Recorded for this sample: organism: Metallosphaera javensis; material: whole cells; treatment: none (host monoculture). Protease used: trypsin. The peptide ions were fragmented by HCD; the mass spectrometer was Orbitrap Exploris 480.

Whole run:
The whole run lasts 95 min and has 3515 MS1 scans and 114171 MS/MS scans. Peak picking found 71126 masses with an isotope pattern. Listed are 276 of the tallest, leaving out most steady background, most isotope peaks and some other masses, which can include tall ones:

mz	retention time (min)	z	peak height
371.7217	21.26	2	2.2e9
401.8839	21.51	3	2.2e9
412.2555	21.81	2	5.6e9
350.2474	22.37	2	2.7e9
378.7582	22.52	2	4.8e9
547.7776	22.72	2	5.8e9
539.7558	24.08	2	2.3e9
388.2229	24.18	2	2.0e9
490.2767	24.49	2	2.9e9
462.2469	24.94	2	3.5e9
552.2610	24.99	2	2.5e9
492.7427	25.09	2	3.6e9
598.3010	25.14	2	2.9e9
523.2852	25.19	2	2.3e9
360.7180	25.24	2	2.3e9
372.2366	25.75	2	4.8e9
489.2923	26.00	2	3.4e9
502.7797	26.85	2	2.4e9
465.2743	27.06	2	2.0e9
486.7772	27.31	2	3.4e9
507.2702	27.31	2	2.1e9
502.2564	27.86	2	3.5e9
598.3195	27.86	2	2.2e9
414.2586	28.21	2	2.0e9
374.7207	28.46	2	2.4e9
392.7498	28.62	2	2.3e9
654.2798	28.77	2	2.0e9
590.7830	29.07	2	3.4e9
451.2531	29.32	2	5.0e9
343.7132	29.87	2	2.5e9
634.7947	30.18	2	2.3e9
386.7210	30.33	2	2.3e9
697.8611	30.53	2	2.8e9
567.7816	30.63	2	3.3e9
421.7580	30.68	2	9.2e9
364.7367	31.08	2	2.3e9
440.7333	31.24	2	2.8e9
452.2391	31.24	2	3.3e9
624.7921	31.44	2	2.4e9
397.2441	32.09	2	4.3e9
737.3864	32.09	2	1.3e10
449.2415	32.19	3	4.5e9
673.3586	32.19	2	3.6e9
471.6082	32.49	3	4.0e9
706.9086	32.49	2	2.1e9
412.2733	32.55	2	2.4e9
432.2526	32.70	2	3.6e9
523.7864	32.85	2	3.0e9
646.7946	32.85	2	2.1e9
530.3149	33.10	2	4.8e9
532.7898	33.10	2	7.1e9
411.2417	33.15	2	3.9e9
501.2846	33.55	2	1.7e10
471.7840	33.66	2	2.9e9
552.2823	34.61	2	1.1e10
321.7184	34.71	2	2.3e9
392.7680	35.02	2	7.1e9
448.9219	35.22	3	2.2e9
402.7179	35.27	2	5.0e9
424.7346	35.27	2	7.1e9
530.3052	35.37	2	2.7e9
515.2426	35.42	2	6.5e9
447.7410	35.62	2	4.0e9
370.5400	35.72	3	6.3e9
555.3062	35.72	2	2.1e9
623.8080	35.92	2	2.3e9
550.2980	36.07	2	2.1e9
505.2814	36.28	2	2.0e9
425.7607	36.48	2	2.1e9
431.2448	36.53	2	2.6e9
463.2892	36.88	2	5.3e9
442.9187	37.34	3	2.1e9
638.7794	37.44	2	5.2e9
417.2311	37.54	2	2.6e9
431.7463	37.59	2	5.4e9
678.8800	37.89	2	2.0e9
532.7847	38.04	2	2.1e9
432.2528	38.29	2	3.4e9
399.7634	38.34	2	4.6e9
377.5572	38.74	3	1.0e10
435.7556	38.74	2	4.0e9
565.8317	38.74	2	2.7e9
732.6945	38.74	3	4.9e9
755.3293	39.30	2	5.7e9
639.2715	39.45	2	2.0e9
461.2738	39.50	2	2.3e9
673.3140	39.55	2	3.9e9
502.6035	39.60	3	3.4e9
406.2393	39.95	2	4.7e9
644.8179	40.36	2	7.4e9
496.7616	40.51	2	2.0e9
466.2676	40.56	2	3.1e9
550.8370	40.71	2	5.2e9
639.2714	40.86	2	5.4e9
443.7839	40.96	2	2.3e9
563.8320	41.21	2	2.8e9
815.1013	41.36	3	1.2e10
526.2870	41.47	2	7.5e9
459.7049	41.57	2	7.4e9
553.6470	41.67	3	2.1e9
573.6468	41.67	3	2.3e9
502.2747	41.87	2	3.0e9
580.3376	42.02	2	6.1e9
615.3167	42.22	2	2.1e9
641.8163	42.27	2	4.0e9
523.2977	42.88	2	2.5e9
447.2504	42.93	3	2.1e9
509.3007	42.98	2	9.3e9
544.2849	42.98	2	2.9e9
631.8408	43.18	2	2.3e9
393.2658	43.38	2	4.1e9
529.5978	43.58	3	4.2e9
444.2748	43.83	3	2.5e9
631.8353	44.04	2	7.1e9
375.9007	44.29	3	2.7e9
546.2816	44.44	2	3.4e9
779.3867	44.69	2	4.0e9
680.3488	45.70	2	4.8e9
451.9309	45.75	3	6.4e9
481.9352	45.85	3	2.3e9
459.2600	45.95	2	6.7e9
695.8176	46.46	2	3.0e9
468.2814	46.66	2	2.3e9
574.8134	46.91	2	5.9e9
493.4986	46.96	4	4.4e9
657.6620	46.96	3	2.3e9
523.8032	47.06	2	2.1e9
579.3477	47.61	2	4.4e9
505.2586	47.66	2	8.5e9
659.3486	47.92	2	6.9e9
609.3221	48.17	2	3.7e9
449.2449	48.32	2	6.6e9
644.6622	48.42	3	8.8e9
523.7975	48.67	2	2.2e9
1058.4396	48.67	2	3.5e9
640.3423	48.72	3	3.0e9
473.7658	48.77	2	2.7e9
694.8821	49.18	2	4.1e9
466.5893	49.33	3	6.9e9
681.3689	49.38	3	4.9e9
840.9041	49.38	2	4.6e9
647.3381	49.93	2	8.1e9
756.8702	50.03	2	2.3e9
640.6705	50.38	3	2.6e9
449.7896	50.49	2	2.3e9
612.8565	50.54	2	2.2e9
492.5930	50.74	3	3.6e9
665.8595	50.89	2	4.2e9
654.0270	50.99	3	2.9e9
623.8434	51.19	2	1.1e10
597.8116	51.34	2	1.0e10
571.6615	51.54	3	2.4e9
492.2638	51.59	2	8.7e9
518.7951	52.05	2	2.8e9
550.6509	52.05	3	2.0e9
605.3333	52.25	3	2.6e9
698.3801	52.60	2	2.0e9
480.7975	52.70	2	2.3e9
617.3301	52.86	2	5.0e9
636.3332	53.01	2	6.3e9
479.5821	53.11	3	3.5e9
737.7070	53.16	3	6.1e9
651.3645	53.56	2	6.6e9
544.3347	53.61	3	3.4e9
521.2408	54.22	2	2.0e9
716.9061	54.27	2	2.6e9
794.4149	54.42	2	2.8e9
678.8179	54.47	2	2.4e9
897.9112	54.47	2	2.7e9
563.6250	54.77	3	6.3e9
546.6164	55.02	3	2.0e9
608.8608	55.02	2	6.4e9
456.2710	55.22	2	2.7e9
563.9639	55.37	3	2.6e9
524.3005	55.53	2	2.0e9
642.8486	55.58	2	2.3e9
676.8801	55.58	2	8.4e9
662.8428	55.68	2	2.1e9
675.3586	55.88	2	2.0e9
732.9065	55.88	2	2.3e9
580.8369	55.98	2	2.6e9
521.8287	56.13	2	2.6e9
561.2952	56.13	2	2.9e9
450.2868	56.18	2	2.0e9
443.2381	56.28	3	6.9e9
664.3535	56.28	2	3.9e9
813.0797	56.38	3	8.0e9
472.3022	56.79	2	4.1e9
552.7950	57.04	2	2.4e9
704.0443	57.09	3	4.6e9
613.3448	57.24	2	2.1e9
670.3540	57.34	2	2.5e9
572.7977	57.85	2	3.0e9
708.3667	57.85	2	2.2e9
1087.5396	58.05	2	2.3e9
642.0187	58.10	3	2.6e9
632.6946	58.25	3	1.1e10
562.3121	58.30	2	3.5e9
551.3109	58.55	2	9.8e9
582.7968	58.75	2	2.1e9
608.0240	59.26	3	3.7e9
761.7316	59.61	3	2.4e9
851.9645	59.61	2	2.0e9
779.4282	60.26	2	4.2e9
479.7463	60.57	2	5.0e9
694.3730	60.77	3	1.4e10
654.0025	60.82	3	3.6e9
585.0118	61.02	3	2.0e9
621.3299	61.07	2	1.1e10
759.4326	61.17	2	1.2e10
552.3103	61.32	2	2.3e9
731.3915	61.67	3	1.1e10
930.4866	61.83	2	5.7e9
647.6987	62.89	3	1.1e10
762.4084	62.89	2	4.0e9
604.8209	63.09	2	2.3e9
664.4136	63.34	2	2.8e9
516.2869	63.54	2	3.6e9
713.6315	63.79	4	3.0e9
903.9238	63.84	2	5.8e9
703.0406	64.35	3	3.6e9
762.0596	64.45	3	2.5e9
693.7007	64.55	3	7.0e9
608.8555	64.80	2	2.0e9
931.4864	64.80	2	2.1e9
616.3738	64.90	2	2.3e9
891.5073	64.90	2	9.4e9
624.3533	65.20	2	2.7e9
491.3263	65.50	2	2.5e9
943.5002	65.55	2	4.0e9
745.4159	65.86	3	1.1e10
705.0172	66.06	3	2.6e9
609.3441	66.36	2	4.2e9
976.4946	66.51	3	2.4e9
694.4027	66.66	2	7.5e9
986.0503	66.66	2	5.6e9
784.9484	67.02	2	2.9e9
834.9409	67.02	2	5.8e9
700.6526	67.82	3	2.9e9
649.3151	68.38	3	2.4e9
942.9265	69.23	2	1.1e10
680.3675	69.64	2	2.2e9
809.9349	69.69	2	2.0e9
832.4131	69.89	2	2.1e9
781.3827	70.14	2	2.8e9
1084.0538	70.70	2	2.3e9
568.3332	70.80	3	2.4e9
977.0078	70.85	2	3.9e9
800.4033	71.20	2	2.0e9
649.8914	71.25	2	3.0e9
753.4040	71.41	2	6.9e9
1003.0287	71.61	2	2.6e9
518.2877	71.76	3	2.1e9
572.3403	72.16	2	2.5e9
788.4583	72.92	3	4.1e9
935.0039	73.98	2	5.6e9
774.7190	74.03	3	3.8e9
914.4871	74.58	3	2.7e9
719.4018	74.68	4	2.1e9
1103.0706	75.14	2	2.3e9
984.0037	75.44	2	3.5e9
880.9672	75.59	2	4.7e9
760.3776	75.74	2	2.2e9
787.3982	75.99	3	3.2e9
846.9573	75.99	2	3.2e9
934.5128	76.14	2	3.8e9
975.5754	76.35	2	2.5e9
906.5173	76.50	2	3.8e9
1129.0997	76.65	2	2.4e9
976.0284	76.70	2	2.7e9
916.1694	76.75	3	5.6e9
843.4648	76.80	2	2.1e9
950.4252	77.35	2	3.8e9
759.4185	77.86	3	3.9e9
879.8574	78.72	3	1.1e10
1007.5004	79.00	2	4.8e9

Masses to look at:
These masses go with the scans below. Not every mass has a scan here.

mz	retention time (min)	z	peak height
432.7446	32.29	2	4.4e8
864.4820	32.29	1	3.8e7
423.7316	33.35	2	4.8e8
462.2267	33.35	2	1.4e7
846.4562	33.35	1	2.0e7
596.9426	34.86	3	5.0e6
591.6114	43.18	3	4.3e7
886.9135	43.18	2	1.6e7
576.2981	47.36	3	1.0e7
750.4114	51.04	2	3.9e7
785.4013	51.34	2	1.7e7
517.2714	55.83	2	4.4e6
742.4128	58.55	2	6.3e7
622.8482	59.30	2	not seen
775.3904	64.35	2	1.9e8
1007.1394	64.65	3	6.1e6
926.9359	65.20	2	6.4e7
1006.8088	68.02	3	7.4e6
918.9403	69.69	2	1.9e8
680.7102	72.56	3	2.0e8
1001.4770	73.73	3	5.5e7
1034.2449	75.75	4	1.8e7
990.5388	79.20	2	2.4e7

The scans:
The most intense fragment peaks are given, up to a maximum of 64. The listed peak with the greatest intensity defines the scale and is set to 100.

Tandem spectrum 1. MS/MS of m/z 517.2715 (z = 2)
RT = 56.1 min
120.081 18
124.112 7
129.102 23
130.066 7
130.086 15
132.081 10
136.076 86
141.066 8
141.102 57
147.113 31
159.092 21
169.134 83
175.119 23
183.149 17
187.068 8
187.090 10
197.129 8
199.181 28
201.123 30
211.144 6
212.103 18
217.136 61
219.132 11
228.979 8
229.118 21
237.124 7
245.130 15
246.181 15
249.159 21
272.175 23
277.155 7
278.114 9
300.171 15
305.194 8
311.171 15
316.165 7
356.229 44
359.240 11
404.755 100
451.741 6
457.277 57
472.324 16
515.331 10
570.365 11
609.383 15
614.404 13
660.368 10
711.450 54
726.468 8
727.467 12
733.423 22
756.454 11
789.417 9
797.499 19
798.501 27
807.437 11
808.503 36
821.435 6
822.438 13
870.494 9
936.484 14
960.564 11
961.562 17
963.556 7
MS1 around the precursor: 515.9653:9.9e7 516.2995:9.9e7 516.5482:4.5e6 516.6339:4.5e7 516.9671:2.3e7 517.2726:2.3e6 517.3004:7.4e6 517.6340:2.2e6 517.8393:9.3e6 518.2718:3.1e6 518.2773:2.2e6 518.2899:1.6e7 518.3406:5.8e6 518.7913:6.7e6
Ions assigned:
y1 147.113
y2 246.181
y5 660.368
y6 789.417
y7 936.484
b2 245.130
y1-H2O 129.102
y1-NH3 130.086
a2 217.136
immonium F 120.081
immonium W 159.092
Putative IDs:
#1 PFEWVEVK 80%
#2 something else 20%

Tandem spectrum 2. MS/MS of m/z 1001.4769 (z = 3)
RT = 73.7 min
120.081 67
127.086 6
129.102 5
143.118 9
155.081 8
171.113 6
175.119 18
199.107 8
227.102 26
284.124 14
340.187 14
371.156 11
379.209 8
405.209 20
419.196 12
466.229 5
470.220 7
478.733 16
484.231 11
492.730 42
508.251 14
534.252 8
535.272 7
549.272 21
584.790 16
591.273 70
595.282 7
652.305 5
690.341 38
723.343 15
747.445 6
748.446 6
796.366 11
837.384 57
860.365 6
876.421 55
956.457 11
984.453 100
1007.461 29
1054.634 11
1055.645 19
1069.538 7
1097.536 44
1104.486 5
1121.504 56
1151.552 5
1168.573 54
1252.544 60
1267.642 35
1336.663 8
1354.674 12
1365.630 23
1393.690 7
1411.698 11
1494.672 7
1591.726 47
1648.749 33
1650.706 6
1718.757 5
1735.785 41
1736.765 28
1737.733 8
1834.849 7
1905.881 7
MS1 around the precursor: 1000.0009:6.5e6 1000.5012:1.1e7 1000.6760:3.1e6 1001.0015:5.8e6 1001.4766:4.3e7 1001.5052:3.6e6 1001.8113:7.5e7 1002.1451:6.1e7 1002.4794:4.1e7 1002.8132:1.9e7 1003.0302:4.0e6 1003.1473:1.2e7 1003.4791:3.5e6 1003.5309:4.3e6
Ions assigned:
y1 175.119
y3 405.209
y4 534.252
y5 591.273
y6 690.341
y7 876.421
y8 1007.461
y9 1121.504
y10 1252.544
y11 1365.630
y12 1494.672
y13 1591.726
y13++ 796.366
y14 1648.749
y15 1735.785
y16 1834.849
y17 1905.881
b2 171.113
b4 379.209
b5 508.251
b6 595.282
b7 652.305
b8 723.343
b9 837.384
b9++ 419.196
b10 984.453
b10++ 492.730
b11 1097.536
b11++ 549.272
b12 1168.573
b12++ 584.790
b13 1267.642
b14 1354.674
b15 1411.698
y9-NH3 1104.486
y15-NH3 1718.757
b12-NH3 1151.552
b14-H2O 1336.663
b15-H2O 1393.690
a2 143.118
a10 956.457
a11 1069.538
internal GP-CO 127.086
internal GP 155.081
internal PE-CO 199.107
internal PE 227.102
internal GPE 284.124
internal PEL 340.187
internal SGPE 371.156
immonium F 120.081
Putative IDs:
#1 AVAHESGANFIAVSGPELMNMWVGETER 99%

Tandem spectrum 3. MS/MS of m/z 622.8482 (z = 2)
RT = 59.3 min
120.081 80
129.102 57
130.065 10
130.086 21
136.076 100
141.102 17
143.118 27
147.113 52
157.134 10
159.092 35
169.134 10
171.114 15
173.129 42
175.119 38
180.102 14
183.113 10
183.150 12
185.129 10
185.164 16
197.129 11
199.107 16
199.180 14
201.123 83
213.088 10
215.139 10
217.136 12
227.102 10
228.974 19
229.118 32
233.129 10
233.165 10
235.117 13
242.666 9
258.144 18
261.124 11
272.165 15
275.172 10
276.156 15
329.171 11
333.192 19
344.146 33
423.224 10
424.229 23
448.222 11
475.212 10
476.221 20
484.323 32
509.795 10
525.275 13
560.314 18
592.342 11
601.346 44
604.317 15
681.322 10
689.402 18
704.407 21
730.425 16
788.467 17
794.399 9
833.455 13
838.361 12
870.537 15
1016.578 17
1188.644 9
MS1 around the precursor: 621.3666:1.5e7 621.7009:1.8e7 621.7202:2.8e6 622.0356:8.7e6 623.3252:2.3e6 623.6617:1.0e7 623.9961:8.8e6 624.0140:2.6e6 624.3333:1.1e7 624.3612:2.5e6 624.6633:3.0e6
Ions assigned:
y1 147.113
y2 333.192
y3 448.222
y5 689.402
y6 788.467
y8 1016.578
b2 229.118
b3 344.146
y1-H2O 129.102
y1-NH3 130.086
a2 201.123
immonium W 159.092
Putative IDs:
#1 DLDLVLKDWK 99%

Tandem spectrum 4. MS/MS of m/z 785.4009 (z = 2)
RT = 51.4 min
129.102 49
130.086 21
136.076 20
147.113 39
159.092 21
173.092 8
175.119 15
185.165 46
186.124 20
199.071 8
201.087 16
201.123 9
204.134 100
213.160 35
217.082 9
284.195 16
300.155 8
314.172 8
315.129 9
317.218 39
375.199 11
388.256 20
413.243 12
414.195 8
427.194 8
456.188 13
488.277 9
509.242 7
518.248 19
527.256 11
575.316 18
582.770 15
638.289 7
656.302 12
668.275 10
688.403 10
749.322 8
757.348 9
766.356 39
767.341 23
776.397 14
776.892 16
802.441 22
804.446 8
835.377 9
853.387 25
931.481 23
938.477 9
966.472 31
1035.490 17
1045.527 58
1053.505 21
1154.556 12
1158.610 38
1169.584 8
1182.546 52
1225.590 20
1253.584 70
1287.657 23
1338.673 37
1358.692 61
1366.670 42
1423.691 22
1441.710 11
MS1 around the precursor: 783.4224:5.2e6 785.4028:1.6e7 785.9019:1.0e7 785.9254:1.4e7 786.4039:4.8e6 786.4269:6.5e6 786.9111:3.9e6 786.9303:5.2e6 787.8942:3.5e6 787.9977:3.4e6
Ions assigned:
y1 147.113
y2 204.134
y3 317.218
y4 388.256
y8 804.446
b6 766.356
b7 853.387
b7++ 427.194
b8 966.472
b9 1053.505
b9++ 527.256
b10 1182.546
b11 1253.584
b12 1366.670
b13 1423.691
y1-H2O 129.102
y1-NH3 130.086
y2-H2O 186.124
b6-NH3 749.322
b7-H2O 835.377
b9-H2O 1035.490
b9-H2O++ 518.248
b10-H2O++ 582.770
a8 938.477
a10 1154.556
a11 1225.590
a12 1338.673
parent-H2O++ 776.397
parent-NH3++ 776.892
internal EA-CO 173.092
internal D[Methyl]S-H2O 199.071
internal EA 201.087
internal SL 201.123
internal D[Methyl]S 217.082
internal EAL 314.172
immonium Y 136.076
Putative IDs:
#1 RVSMYD[Methyl]SLSEALGK 60%
#2 R[Methyl]VSMYDSLSEALGK 20%
#3 something else 20%
Same sequence; the site is what is uncertain.

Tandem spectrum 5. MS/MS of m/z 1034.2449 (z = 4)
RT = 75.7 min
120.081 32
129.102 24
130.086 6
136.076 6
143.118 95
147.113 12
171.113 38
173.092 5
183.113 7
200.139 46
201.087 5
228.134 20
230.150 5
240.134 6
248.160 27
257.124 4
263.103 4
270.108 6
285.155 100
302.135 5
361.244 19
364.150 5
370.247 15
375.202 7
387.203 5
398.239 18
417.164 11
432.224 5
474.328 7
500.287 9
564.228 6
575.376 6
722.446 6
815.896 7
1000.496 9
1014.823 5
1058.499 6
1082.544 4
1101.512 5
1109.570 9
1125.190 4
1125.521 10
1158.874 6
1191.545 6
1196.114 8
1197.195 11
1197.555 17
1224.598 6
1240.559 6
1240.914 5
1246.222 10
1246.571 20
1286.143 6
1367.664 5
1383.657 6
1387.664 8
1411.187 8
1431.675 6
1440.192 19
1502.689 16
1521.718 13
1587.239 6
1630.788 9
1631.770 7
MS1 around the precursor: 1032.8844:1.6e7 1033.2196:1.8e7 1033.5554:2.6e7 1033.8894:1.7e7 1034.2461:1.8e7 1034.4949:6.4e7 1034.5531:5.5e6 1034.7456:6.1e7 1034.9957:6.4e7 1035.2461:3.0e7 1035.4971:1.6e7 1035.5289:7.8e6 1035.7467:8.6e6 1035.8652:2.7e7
Ions assigned:
y1 147.113
y2 248.160
b2 171.113
b3 285.155
b4 398.239
b26++ 1387.664
y1-H2O 129.102
y1-NH3 130.086
y2-H2O 230.150
a2 143.118
a4 370.247
internal TA 173.092
internal IN-CO 200.139
internal AE 201.087
internal IN 228.134
internal GQA 257.124
internal FD 263.103
internal TAE 302.135
internal FDT 364.150
internal NLF 375.202
internal DTAE 417.164
immonium F 120.081
immonium Y 136.076
Putative IDs:
#1 GINLFDTAEMYGGGHTEELVGQALRNYDQEDFTIVTK via the M+2 peak 25%
#2 GINLFDTAEMYGGGHTEELVGQALRN[Deamidated]YDQEDFTIVTK via the M+1 peak 20%
#3 GINLFDTAEMYGGGHTEELVGQALRNYDQ[Deamidated]EDFTIVTK via the M+1 peak 10%
#4 something else 45%
The extra dalton could be deamidation or an isotope peak.

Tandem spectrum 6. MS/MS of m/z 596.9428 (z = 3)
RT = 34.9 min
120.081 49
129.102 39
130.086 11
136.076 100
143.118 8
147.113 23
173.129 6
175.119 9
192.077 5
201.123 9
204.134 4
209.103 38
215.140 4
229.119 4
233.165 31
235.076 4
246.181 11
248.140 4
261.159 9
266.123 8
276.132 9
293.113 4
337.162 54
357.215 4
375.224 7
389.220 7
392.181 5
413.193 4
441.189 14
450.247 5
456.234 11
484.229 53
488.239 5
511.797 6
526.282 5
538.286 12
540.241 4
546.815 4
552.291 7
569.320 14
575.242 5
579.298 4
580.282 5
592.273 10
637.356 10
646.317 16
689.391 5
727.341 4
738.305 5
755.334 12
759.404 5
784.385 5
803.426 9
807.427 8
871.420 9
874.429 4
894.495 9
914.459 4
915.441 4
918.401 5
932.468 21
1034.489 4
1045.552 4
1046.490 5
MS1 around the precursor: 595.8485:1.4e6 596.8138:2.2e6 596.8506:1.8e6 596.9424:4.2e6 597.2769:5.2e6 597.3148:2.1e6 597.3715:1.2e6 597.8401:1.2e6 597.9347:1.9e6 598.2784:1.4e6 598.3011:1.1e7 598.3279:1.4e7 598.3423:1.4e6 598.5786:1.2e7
Ions assigned:
y1 147.113
y2 246.181
y3 375.224
y4 538.286
y5 637.356
y6 784.385
y7 871.420
y8 1034.489
b5 592.273
b6 755.334
b7 918.401
y1-H2O 129.102
y1-NH3 130.086
y3-H2O 357.215
y7-CH4SO 807.427
b5-NH3 575.242
b6-NH3 738.305
a6 727.341
internal VYE 392.181
immonium Y 136.076
Putative IDs:
#1 KYDQGYYSM[Oxidation]VYEVK 99%

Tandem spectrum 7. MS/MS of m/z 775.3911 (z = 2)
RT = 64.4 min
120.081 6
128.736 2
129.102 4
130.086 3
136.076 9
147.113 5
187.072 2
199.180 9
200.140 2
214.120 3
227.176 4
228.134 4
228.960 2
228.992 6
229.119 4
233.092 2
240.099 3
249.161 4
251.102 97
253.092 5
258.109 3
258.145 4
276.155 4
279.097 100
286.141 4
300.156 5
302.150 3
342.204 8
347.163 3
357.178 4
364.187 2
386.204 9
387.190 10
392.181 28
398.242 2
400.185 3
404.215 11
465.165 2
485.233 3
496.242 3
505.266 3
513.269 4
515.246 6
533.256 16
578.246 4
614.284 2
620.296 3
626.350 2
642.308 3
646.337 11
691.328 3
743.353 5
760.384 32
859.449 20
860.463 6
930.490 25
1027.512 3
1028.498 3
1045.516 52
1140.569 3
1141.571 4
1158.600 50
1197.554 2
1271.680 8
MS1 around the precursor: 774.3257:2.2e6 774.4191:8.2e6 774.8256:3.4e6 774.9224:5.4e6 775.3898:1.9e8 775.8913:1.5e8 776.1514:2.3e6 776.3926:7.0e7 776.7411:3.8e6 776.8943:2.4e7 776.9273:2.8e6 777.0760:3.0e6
Ions assigned:
y1 147.113
y2 276.155
y3 404.215
y4 533.256
y5 646.337
y6 760.384
y7 859.449
y8 930.490
y9 1045.516
y10 1158.600
y11 1271.680
b2 279.097
b3 392.181
b4 505.266
b5 620.296
b6 691.328
y1-H2O 129.102
y1-NH3 130.086
y2-H2O 258.145
y3-H2O 386.204
y3-NH3 387.190
y4-H2O 515.246
y6-NH3 743.353
y9-H2O 1027.512
y9-NH3 1028.498
y10-NH3 1141.571
a2 251.102
a3 364.187
internal DA 187.072
internal IL-CO 199.180
internal NL-CO 200.140
internal VN 214.120
internal IL 227.176
internal NL 228.134
internal LD 229.119
internal EQ-H2O 240.099
internal EQ 258.109
internal DAV 286.141
internal LDA 300.156
internal ILD 342.204
internal NLE 357.178
internal AVNL 398.242
internal DAVN 400.185
internal NLEQ 485.233
immonium Y 136.076
Putative IDs:
#1 DYILDAVNLEQEK 99%

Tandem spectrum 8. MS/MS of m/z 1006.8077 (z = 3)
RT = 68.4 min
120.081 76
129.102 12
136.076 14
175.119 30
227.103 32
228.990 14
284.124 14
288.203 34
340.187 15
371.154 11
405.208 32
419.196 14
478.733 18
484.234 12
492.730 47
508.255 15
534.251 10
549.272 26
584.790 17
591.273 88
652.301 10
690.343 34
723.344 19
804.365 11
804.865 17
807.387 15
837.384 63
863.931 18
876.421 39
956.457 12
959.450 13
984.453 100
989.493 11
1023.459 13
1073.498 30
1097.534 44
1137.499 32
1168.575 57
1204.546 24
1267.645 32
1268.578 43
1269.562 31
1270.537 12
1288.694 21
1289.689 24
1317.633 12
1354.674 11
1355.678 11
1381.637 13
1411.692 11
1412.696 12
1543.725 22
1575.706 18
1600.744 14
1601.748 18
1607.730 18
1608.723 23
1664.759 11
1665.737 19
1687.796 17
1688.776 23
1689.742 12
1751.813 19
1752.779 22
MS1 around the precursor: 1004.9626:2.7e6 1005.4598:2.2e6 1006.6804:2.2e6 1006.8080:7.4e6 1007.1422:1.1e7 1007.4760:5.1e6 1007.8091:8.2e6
Compared with scan 2, the neutral mass is about 15.99 Da heavier. The peaks in common include that scan's b14, b15, y1, y3, y4, y5, y6 and y7. Moved by the same mass, divided by the ion's charge: that scan's y8 to 1023.459, y9 to 1137.499, y11 to 1381.637, y13 to 1607.730, y13++ to 804.365.
Ions assigned:
y1 175.119
y3 405.208
y4 534.251
y5 591.273
y6 690.343
y7 876.421
y8 1023.459
y9 1137.499
y11 1381.637
y13 1607.730
y13++ 804.365
y14 1664.759
b5 508.255
b7 652.301
b8 723.344
b9 837.384
b9++ 419.196
b10 984.453
b10++ 492.730
b11 1097.534
b11++ 549.272
b12 1168.575
b12++ 584.790
b13 1267.645
b14 1354.674
b15 1411.692
y9-CH4SO 1073.498
y10-CH4SO 1204.546
y11-CH4SO 1317.633
y13-CH4SO 1543.725
y14-CH4SO 1600.744
a10 956.457
internal PE 227.103
internal GPE 284.124
internal PEL 340.187
internal SGPE 371.154
immonium F 120.081
y13++ M+1 804.865
b14 M+1 1355.678
b15 M+1 1412.696
y14-CH4SO M+1 1601.748
y13 M+1 1608.723
Putative IDs:
#1 AVAHESGANFIAVSGPELMNM[Oxidation]WVGETER 99%

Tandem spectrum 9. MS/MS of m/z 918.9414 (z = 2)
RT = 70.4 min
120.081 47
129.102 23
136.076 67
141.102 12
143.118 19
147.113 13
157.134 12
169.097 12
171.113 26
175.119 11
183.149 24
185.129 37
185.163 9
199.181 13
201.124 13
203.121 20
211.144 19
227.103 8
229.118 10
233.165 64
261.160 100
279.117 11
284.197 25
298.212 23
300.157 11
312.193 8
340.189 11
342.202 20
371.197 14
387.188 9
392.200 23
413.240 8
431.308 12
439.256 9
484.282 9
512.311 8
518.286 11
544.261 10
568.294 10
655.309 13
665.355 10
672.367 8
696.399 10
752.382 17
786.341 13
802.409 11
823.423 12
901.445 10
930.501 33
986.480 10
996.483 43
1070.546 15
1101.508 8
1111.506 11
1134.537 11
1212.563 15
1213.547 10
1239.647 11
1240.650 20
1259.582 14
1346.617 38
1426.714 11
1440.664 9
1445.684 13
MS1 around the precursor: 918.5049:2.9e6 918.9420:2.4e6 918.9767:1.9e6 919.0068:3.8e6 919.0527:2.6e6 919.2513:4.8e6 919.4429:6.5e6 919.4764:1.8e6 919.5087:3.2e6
Ions assigned:
y1 147.113
y4 518.286
y5 665.355
y6 752.382
y7 823.423
y8 986.480
y9 1101.508
y11 1259.582
y12 1346.617
y13 1445.684
b2 261.160
b3 392.200
y1-H2O 129.102
y3-H2O 387.188
a2 233.165
immonium F 120.081
immonium Y 136.076
Putative IDs:
#1 IFMVSGTDYASFIEEK 99%

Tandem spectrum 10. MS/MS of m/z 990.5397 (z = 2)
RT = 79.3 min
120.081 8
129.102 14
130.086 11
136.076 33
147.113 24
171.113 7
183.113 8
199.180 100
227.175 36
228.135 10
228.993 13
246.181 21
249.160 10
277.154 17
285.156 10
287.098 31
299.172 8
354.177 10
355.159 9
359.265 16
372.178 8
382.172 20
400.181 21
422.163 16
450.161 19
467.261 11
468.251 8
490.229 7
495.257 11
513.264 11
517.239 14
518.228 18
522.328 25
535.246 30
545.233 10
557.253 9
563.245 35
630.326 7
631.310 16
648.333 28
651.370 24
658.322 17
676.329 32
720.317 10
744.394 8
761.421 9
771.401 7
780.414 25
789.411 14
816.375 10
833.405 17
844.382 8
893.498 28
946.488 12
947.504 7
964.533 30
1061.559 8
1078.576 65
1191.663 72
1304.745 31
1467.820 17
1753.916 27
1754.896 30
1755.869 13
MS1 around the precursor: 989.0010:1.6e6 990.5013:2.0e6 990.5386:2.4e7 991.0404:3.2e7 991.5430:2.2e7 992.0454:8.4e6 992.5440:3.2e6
Ions assigned:
y1 147.113
y2 246.181
y3 359.265
y4 522.328
y5 651.370
y6 780.414
y7 893.498
y8 964.533
y9 1078.576
y10 1191.663
y11 1304.745
y12 1467.820
b2 227.175
b6 513.264
b7 676.329
b8 789.411
y1-H2O 129.102
y1-NH3 130.086
y8-NH3 947.504
y9-NH3 1061.559
b6-H2O 495.257
b7-H2O 658.322
b8-H2O 771.401
a2 199.180
a7 648.333
a8 761.421
internal LG 171.113
internal LN 228.135
internal YL-CO 249.160
internal YL 277.154
internal LGGG 285.156
internal GGGD 287.098
internal LNA 299.172
internal LEE 372.178
immonium Y 136.076
Putative IDs:
#1 ILGGGDYLLNALEEYLVK 99%

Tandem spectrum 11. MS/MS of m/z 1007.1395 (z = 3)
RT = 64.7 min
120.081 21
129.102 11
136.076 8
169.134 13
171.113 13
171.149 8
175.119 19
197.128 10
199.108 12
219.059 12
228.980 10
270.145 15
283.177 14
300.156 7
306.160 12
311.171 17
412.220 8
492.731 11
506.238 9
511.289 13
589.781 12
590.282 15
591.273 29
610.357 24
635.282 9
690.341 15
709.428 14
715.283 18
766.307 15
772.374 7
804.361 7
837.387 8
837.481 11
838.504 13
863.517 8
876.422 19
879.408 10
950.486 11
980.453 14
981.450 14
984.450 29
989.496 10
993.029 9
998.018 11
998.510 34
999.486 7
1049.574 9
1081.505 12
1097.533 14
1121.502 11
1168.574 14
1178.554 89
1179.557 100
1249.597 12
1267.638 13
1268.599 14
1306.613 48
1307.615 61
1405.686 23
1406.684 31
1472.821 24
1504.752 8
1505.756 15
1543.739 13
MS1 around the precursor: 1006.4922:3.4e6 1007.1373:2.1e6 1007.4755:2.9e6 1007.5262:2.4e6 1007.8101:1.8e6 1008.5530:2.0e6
Ions assigned:
y1 175.119
y5 591.273
y6 690.341
y7 876.422
y9 1121.502
y13++ 804.361
b2 171.113
b9 837.387
b10 984.450
b10++ 492.731
b11 1097.533
b12 1168.574
b13 1267.638
b25++ 1307.615
immonium F 120.081
Putative IDs:
#1 AVAHESGANFIAVSGPELM[Oxidation]NMWVGETER via the M+1 peak 85%
#2 something else 15%

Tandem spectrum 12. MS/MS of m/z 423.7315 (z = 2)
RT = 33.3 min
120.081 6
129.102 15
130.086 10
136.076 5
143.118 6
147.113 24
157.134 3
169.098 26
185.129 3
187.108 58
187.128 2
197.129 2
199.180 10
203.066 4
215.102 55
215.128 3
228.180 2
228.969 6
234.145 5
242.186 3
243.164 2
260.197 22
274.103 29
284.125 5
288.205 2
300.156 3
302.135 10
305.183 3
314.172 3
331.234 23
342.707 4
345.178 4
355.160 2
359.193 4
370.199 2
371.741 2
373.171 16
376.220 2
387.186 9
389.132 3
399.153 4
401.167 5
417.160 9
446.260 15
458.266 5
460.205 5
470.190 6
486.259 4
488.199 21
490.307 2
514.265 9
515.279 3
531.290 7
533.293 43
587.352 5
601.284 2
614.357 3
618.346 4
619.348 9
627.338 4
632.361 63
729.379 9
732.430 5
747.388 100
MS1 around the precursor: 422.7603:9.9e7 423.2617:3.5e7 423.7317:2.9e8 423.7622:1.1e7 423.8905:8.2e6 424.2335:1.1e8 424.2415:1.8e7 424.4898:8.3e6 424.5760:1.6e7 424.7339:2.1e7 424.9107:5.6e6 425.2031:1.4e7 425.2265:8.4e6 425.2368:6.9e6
Ions assigned:
y1 147.113
y2 260.197
y3 331.234
y4 446.260
y5 533.293
y6 632.361
y7 747.388
b2 215.102
b3 314.172
y1-H2O 129.102
y1-NH3 130.086
y2-H2O 242.186
y5-H2O 515.279
y7-H2O 729.379
a2 187.108
internal AL-CO 157.134
internal AL 185.129
internal SD 203.066
internal SDA 274.103
internal DVS-H2O 284.125
internal DAL 300.156
internal DVS 302.135
internal VSDA 373.171
internal SDAL 387.186
internal DVSD 417.160
Putative IDs:
#1 VDVSDALK 99%

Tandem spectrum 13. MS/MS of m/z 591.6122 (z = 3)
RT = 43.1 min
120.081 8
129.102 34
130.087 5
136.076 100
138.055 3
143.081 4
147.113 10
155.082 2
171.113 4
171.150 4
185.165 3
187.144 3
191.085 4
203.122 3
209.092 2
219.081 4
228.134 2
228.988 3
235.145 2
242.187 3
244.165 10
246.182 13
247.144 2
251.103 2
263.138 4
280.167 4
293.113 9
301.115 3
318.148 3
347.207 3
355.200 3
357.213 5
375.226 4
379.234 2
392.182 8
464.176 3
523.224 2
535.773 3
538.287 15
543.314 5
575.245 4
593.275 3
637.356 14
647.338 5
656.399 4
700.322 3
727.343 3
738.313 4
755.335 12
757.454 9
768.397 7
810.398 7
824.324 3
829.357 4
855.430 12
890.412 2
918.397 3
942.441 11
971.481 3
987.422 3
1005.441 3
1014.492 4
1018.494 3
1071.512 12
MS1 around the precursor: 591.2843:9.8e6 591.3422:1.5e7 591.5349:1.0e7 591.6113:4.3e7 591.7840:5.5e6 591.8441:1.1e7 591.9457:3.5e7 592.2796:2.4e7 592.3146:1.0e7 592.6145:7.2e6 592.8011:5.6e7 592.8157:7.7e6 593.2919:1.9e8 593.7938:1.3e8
Compared with scan 6, the neutral mass is about 15.99 Da lighter. The peaks in common include scan 6's b6, b7, y1, y2, y3, y4 and y5. Moved by the same mass: that scan's y6 to 768.397, y7 to 855.430, y8 to 1018.494.
Ions assigned:
y1 147.113
y2 246.182
y3 375.226
y4 538.287
y5 637.356
y6 768.397
y7 855.430
y8 1018.494
b6 755.335
b7 918.397
b8 1005.441
y1-H2O 129.102
y1-NH3 130.087
y3-H2O 357.213
b5-NH3 575.245
b6-NH3 738.313
b8-H2O 987.422
a6 727.343
internal SM-CO 191.085
internal SM 219.081
internal VY-CO 235.145
internal YS 251.103
internal VY 263.138
internal YE 293.113
internal DQG 301.115
internal SMV 318.148
internal VYE 392.182
internal YDQG 464.176
internal MVYE 523.224
immonium Y 136.076
Putative IDs:
#1 KYDQGYYSMVYEVK 99%

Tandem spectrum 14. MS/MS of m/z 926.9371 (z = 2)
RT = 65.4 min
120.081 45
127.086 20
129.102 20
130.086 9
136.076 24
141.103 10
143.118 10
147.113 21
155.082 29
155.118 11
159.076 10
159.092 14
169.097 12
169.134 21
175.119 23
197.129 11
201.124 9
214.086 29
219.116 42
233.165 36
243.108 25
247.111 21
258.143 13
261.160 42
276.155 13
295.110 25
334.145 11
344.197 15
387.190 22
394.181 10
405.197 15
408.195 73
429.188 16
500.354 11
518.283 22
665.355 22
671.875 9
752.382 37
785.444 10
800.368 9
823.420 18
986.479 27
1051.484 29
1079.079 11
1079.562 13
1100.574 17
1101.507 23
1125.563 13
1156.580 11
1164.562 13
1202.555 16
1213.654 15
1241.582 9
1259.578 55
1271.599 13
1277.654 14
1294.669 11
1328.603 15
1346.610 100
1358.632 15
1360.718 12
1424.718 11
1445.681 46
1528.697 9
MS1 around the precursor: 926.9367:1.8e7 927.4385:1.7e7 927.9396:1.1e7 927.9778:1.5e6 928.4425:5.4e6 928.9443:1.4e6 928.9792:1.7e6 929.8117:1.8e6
Relative to scan 9, this peptide measures about 15.99 Da heavier. The peaks in common include that scan's y4, y5, y6, y7, y8, y11, y12 and y13. Shifted by that mass: that scan's b3 to 408.195.
Ions assigned:
y1 147.113
y2 276.155
y3 405.197
y4 518.283
y5 665.355
y6 752.382
y7 823.420
y8 986.479
y10 1202.555
y11 1259.578
y12 1346.610
y13 1445.681
b2 261.160
b3 408.195
y1-H2O 129.102
y1-NH3 130.086
y2-H2O 258.143
y3-H2O 387.190
y12-H2O 1328.603
b3-CH4SO 344.197
b12-CH4SO 1271.599
a2 233.165
internal GT 159.076
internal M[Oxidation]V-CO 219.116
internal M[Oxidation]V 247.111
internal FM[Oxidation] 295.110
internal M[Oxidation]VS 334.145
internal FM[Oxidation]V 394.181
immonium F 120.081
immonium Y 136.076
Putative IDs:
#1 IFM[Oxidation]VSGTDYASFIEEK 99%
Likely co-fragmented peptide: NQWFLIAQDSM[Oxidation]SLAGR (2+, m/z 926.95): y1 175.119, b2 243.108, b3 429.188, y10 1051.484, y11 1164.562, y12 1277.654, y13 1424.718

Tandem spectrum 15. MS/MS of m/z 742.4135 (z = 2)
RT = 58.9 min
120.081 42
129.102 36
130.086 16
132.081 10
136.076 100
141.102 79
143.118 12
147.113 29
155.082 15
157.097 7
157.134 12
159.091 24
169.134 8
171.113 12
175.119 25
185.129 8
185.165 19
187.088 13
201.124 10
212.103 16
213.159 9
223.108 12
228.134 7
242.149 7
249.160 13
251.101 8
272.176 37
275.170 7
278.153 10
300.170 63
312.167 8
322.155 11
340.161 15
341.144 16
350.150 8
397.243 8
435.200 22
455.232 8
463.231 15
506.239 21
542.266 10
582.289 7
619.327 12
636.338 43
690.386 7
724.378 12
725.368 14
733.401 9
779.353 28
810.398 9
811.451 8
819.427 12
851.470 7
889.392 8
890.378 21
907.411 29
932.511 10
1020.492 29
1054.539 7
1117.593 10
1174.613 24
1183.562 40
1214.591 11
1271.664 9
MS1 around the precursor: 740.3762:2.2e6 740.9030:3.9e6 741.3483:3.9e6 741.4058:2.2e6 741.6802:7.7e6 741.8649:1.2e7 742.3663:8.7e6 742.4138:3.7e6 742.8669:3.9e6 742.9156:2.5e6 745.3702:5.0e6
Ions assigned:
y1 147.113
y2 278.153
y6 690.386
y7 819.427
y8 932.511
y11 1117.593
y12 1174.613
y13 1271.664
y13++ 636.338
b2 213.159
y1-H2O 129.102
y1-NH3 130.086
a2 185.165
parent-H2O++ 733.401
Putative IDs:
#1 IVPGGGAIEVELAMK 99%

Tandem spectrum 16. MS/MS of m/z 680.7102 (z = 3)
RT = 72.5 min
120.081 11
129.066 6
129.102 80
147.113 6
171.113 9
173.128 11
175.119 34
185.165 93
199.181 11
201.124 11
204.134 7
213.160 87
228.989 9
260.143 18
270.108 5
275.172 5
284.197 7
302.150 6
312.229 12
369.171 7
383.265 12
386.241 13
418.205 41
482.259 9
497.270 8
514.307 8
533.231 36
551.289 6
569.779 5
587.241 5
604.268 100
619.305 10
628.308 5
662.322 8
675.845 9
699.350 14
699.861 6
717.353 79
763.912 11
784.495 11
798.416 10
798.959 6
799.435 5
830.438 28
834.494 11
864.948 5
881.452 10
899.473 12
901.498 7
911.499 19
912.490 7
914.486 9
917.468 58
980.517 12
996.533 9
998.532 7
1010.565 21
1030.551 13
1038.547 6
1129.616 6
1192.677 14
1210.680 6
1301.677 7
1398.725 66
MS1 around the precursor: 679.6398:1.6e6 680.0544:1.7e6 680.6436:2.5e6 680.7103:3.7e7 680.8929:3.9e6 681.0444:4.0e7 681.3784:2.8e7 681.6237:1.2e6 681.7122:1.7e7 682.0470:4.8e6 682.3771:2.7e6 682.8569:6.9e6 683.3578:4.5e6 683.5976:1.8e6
Ions assigned: nothing assigned
Putative IDs: none found

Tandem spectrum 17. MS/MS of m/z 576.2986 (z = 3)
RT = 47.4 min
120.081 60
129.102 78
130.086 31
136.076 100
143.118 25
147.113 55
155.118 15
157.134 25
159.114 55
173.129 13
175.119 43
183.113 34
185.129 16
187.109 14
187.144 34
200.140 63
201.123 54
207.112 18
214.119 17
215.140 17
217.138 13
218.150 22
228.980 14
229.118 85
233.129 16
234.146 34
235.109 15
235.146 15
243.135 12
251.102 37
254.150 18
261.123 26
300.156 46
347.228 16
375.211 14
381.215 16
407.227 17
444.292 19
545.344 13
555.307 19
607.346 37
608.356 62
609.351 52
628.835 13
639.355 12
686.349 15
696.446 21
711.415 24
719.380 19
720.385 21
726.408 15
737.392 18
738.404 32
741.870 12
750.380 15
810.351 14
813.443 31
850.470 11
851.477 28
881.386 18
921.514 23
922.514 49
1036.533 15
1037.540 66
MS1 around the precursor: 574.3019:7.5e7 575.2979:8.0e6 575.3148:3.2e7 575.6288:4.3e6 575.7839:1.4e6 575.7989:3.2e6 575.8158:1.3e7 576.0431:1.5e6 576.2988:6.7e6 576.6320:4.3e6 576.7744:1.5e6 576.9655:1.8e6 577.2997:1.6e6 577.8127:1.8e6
Ions assigned:
y1 147.113
y2 218.150
y3 381.215
y6 737.392
y9++ 555.307
y10++ 628.835
y11++ 686.349
y12++ 750.380
y1-H2O 129.102
y1-NH3 130.086
y2-NH3 201.123
y6-H2O 719.380
y12-NH3++ 741.870
a2 200.140
immonium F 120.081
immonium Y 136.076
Putative IDs:
#1 NLQDFPKFNE[Methyl]VYAK 65%
#2 NLQDFPK[Methyl]FNEVYAK 20%
#3 something else 15%
Same sequence; the site is what is uncertain.

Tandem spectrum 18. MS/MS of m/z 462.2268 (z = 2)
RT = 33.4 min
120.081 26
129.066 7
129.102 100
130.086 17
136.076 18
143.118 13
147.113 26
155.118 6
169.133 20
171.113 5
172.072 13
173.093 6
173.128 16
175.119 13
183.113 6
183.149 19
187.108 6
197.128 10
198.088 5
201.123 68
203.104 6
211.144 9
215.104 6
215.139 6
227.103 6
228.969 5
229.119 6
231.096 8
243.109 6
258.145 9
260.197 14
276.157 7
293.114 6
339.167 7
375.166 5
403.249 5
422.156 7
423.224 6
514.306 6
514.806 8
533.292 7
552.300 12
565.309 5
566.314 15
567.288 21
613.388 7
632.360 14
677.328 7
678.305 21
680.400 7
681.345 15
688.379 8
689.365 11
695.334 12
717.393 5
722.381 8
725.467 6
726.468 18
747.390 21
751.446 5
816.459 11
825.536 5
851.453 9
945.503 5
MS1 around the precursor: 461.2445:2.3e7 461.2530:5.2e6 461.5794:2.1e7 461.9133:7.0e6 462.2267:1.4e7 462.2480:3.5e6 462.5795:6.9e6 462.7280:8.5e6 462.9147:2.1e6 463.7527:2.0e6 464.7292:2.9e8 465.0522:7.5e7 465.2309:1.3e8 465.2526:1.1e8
Ions assigned:
y1 147.113
y2 276.157
y3 423.224
y5 567.288
y6 695.334
b2 229.119
y1-H2O 129.102
y1-NH3 130.086
y2-H2O 258.145
y6-H2O 677.328
y6-NH3 678.305
b3-H2O 339.167
a2 201.123
immonium F 120.081
Putative IDs:
#1 DLQGSFEK 90%

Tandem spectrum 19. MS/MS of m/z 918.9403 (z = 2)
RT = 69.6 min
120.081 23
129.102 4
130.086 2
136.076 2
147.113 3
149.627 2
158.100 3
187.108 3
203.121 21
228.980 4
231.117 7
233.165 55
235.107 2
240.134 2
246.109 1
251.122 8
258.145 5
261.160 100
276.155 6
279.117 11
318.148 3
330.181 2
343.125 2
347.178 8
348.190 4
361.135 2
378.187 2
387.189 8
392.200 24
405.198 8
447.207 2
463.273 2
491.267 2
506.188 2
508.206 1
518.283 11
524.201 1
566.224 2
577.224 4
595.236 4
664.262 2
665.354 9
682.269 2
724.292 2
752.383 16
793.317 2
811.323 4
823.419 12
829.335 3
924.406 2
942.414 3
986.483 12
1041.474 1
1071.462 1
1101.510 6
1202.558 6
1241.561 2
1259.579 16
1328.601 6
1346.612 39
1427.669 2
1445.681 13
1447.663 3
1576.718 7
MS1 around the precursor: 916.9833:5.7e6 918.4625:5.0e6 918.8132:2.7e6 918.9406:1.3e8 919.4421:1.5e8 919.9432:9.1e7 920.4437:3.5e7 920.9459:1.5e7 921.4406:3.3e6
Same precursor as scan 9. The peaks in common include that scan's y5, y6, y7, y8, y9, y11, y12 and y13.
Ions assigned:
y1 147.113
y2 276.155
y3 405.198
y4 518.283
y5 665.354
y6 752.383
y7 823.419
y8 986.483
y9 1101.510
y10 1202.558
y11 1259.579
y12 1346.612
y13 1445.681
y14 1576.718
b2 261.160
b3 392.200
b4 491.267
y1-H2O 129.102
y1-NH3 130.086
y2-H2O 258.145
y3-H2O 387.189
y11-H2O 1241.561
y12-H2O 1328.601
y13-H2O 1427.669
a2 233.165
a4 463.273
internal VS 187.108
internal MV-CO 203.121
internal MV 231.117
internal YA 235.107
internal SGT 246.109
internal FM-CO 251.122
internal FM 279.117
internal MVS 318.148
internal SFI-H2O 330.181
internal SFI 348.190
internal SGTD 361.135
internal FMV 378.187
immonium F 120.081
immonium Y 136.076
Putative IDs:
#1 IFMVSGTDYASFIEEK 99%

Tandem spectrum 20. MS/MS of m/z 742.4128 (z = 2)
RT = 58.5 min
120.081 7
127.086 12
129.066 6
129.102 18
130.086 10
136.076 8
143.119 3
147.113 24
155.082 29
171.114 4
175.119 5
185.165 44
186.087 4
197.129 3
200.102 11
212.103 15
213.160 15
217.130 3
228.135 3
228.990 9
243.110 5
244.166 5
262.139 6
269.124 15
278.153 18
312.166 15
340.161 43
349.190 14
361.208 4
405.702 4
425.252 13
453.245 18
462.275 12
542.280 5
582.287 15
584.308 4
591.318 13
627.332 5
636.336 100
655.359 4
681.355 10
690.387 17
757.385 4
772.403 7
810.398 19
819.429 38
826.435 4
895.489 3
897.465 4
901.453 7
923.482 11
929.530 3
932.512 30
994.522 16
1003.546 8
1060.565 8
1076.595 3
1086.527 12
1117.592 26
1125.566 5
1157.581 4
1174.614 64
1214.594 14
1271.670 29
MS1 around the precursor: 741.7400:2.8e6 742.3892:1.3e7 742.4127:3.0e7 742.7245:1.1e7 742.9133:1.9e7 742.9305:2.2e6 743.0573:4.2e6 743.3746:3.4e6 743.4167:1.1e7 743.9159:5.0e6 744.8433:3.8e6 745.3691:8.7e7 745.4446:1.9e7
Same precursor as scan 15 and at about the same time. The peaks in common include scan 15's y2, y6, y7, y8, y11, y12, y13 and y13++.
Ions assigned:
y1 147.113
y2 278.153
y3 349.190
y4 462.275
y5 591.318
y6 690.387
y7 819.429
y8 932.512
y9 1003.546
y10 1060.565
y11 1117.592
y12 1174.614
y13 1271.670
y13++ 636.336
b2 213.160
y1-H2O 129.102
y1-NH3 130.086
y12-NH3 1157.581
y13-H2O++ 627.332
a2 185.165
internal PG-CO 127.086
internal GA 129.066
internal PG 155.082
internal GGA 186.087
internal VP 197.129
internal PGG 212.103
internal GGGA 243.110
internal PGGG 269.124
internal PGGGA 340.161
internal PGGGAI 453.245
Putative IDs:
#1 IVPGGGAIEVELAMK 99%

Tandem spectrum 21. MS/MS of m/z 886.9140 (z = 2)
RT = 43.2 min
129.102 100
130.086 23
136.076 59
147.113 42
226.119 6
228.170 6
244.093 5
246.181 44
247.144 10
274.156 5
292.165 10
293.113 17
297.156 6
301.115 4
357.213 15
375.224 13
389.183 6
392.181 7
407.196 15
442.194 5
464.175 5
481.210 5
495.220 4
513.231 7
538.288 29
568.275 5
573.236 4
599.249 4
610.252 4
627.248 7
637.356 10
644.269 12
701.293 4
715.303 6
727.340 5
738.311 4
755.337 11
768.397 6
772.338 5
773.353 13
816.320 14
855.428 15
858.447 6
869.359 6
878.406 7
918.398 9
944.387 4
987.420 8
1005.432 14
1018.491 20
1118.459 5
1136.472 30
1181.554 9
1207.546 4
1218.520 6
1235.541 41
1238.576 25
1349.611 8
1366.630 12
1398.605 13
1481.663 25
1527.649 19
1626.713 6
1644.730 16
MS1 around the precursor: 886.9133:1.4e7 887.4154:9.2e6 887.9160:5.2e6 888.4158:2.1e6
Same neutral mass as scan 13, in a different charge state and at about the same time. Shared peaks include scan 13's y1, y2, y3, y4, y5, y6, y7 and y8.
Ions assigned:
y1 147.113
y2 246.181
y3 375.224
y4 538.288
y5 637.356
y6 768.397
y7 855.428
y8 1018.491
y9 1181.554
y10 1238.576
y11 1366.630
y12 1481.663
y13 1644.730
b2 292.165
b3 407.196
b6 755.337
b7 918.398
b8 1005.432
b9 1136.472
b10 1235.541
b11 1398.605
b12 1527.649
b13 1626.713
y1-H2O 129.102
y1-NH3 130.086
y2-H2O 228.170
y3-H2O 357.213
y11-NH3 1349.611
b2-H2O 274.156
b3-H2O 389.183
b6-NH3 738.311
b8-H2O 987.420
b9-H2O 1118.459
b10-NH3 1218.520
a6 727.340
a10 1207.546
parent-NH3++ 878.406
internal DQ 244.093
internal YE 293.113
internal DQG 301.115
internal VYE 392.181
internal YDQG 464.175
internal YSMV 481.210
immonium Y 136.076
Putative IDs:
#1 KYDQGYYSMVYEVK 99%

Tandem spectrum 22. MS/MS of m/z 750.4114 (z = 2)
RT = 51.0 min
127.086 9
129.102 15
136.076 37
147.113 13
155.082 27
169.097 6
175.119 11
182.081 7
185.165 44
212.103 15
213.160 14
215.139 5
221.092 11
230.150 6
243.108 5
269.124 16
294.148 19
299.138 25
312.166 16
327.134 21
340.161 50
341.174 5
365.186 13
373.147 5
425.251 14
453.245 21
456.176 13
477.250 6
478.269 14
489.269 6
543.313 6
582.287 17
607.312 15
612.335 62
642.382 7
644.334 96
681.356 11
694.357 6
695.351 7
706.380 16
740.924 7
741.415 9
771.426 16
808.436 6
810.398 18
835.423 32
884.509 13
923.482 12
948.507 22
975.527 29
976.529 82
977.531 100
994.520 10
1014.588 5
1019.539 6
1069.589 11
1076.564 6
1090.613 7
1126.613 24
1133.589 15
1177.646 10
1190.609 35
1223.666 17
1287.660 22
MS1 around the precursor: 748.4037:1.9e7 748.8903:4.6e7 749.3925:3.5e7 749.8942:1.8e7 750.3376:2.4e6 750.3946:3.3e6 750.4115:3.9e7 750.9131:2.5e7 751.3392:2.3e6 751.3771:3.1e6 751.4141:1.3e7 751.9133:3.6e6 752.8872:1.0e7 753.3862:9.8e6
Against scan 15, this peptide measures about 16.00 Da heavier. Shared peaks include that scan's b2 and y1. Moved by the same mass: that scan's y2 to 294.148, y6 to 706.380, y7 to 835.423, y8 to 948.507, y11 to 1133.589.
Ions assigned:
y1 147.113
y2 294.148
y3 365.186
y4 478.269
y5 607.312
y6 706.380
y7 835.423
y8 948.507
y9 1019.539
y10 1076.564
y11 1133.589
y12 1190.609
y13 1287.660
y13++ 644.334
b2 213.160
y1-H2O 129.102
y2-CH4SO 230.150
y5-CH4SO 543.313
y6-CH4SO 642.382
y7-CH4SO 771.426
y8-CH4SO 884.509
y11-CH4SO 1069.589
y12-CH4SO 1126.613
y13-CH4SO 1223.666
y13-CH4SO++ 612.335
a2 185.165
internal PGG 212.103
internal GGGA 243.108
internal PGGG 269.124
internal PGGGA 340.161
internal PGGGAI 453.245
Putative IDs:
#1 IVPGGGAIEVELAM[Oxidation]K 99%

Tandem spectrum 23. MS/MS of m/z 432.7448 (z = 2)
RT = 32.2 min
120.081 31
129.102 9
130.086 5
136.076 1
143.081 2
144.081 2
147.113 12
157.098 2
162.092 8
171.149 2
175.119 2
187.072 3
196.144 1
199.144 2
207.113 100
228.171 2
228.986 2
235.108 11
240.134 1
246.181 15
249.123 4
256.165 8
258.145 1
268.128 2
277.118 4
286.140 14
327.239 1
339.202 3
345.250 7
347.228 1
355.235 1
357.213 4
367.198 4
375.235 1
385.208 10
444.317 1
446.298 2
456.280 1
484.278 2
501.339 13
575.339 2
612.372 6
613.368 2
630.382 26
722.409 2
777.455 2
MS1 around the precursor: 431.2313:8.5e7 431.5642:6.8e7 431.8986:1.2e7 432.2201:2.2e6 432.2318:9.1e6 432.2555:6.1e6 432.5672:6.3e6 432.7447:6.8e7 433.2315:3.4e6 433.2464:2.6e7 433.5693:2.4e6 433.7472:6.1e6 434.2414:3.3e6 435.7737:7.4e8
Ions assigned:
y1 147.113
y2 246.181
y3 347.228
y4 446.298
y5 575.339
y6 722.409
b2 143.081
y1-H2O 129.102
y1-NH3 130.086
y2-H2O 228.171
immonium F 120.081
Putative IDs:
#1 AAFEVTVK 99%

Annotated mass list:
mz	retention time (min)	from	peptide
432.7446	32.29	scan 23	AAFEVTVK
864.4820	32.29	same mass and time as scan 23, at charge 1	AAFEVTVK
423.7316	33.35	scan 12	VDVSDALK
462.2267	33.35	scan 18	DLQGSFEK
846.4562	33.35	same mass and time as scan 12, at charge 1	VDVSDALK
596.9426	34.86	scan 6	KYDQGYYSM[Oxidation]VYEVK
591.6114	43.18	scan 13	KYDQGYYSMVYEVK
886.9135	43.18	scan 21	KYDQGYYSMVYEVK
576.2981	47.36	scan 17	NLQDFPKFNE[Methyl]VYAK (site uncertain)
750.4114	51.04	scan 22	IVPGGGAIEVELAM[Oxidation]K
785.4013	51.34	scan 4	RVSMYD[Methyl]SLSEALGK (site uncertain)
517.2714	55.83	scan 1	PFEWVEVK (uncertain)
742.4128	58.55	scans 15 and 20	IVPGGGAIEVELAMK
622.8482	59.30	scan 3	DLDLVLKDWK
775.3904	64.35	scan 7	DYILDAVNLEQEK
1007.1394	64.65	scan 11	AVAHESGANFIAVSGPELM[Oxidation]NMWVGETER via the M+1 peak
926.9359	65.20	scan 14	IFM[Oxidation]VSGTDYASFIEEK
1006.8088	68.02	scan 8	AVAHESGANFIAVSGPELMNM[Oxidation]WVGETER
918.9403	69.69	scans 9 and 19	IFMVSGTDYASFIEEK
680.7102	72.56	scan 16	unknown
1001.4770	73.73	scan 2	AVAHESGANFIAVSGPELMNMWVGETER
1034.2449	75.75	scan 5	GINLFDTAEMYGGGHTEELVGQALRNYDQEDFTIVTK via the M+2 peak (only a guess)
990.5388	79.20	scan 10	ILGGGDYLLNALEEYLVK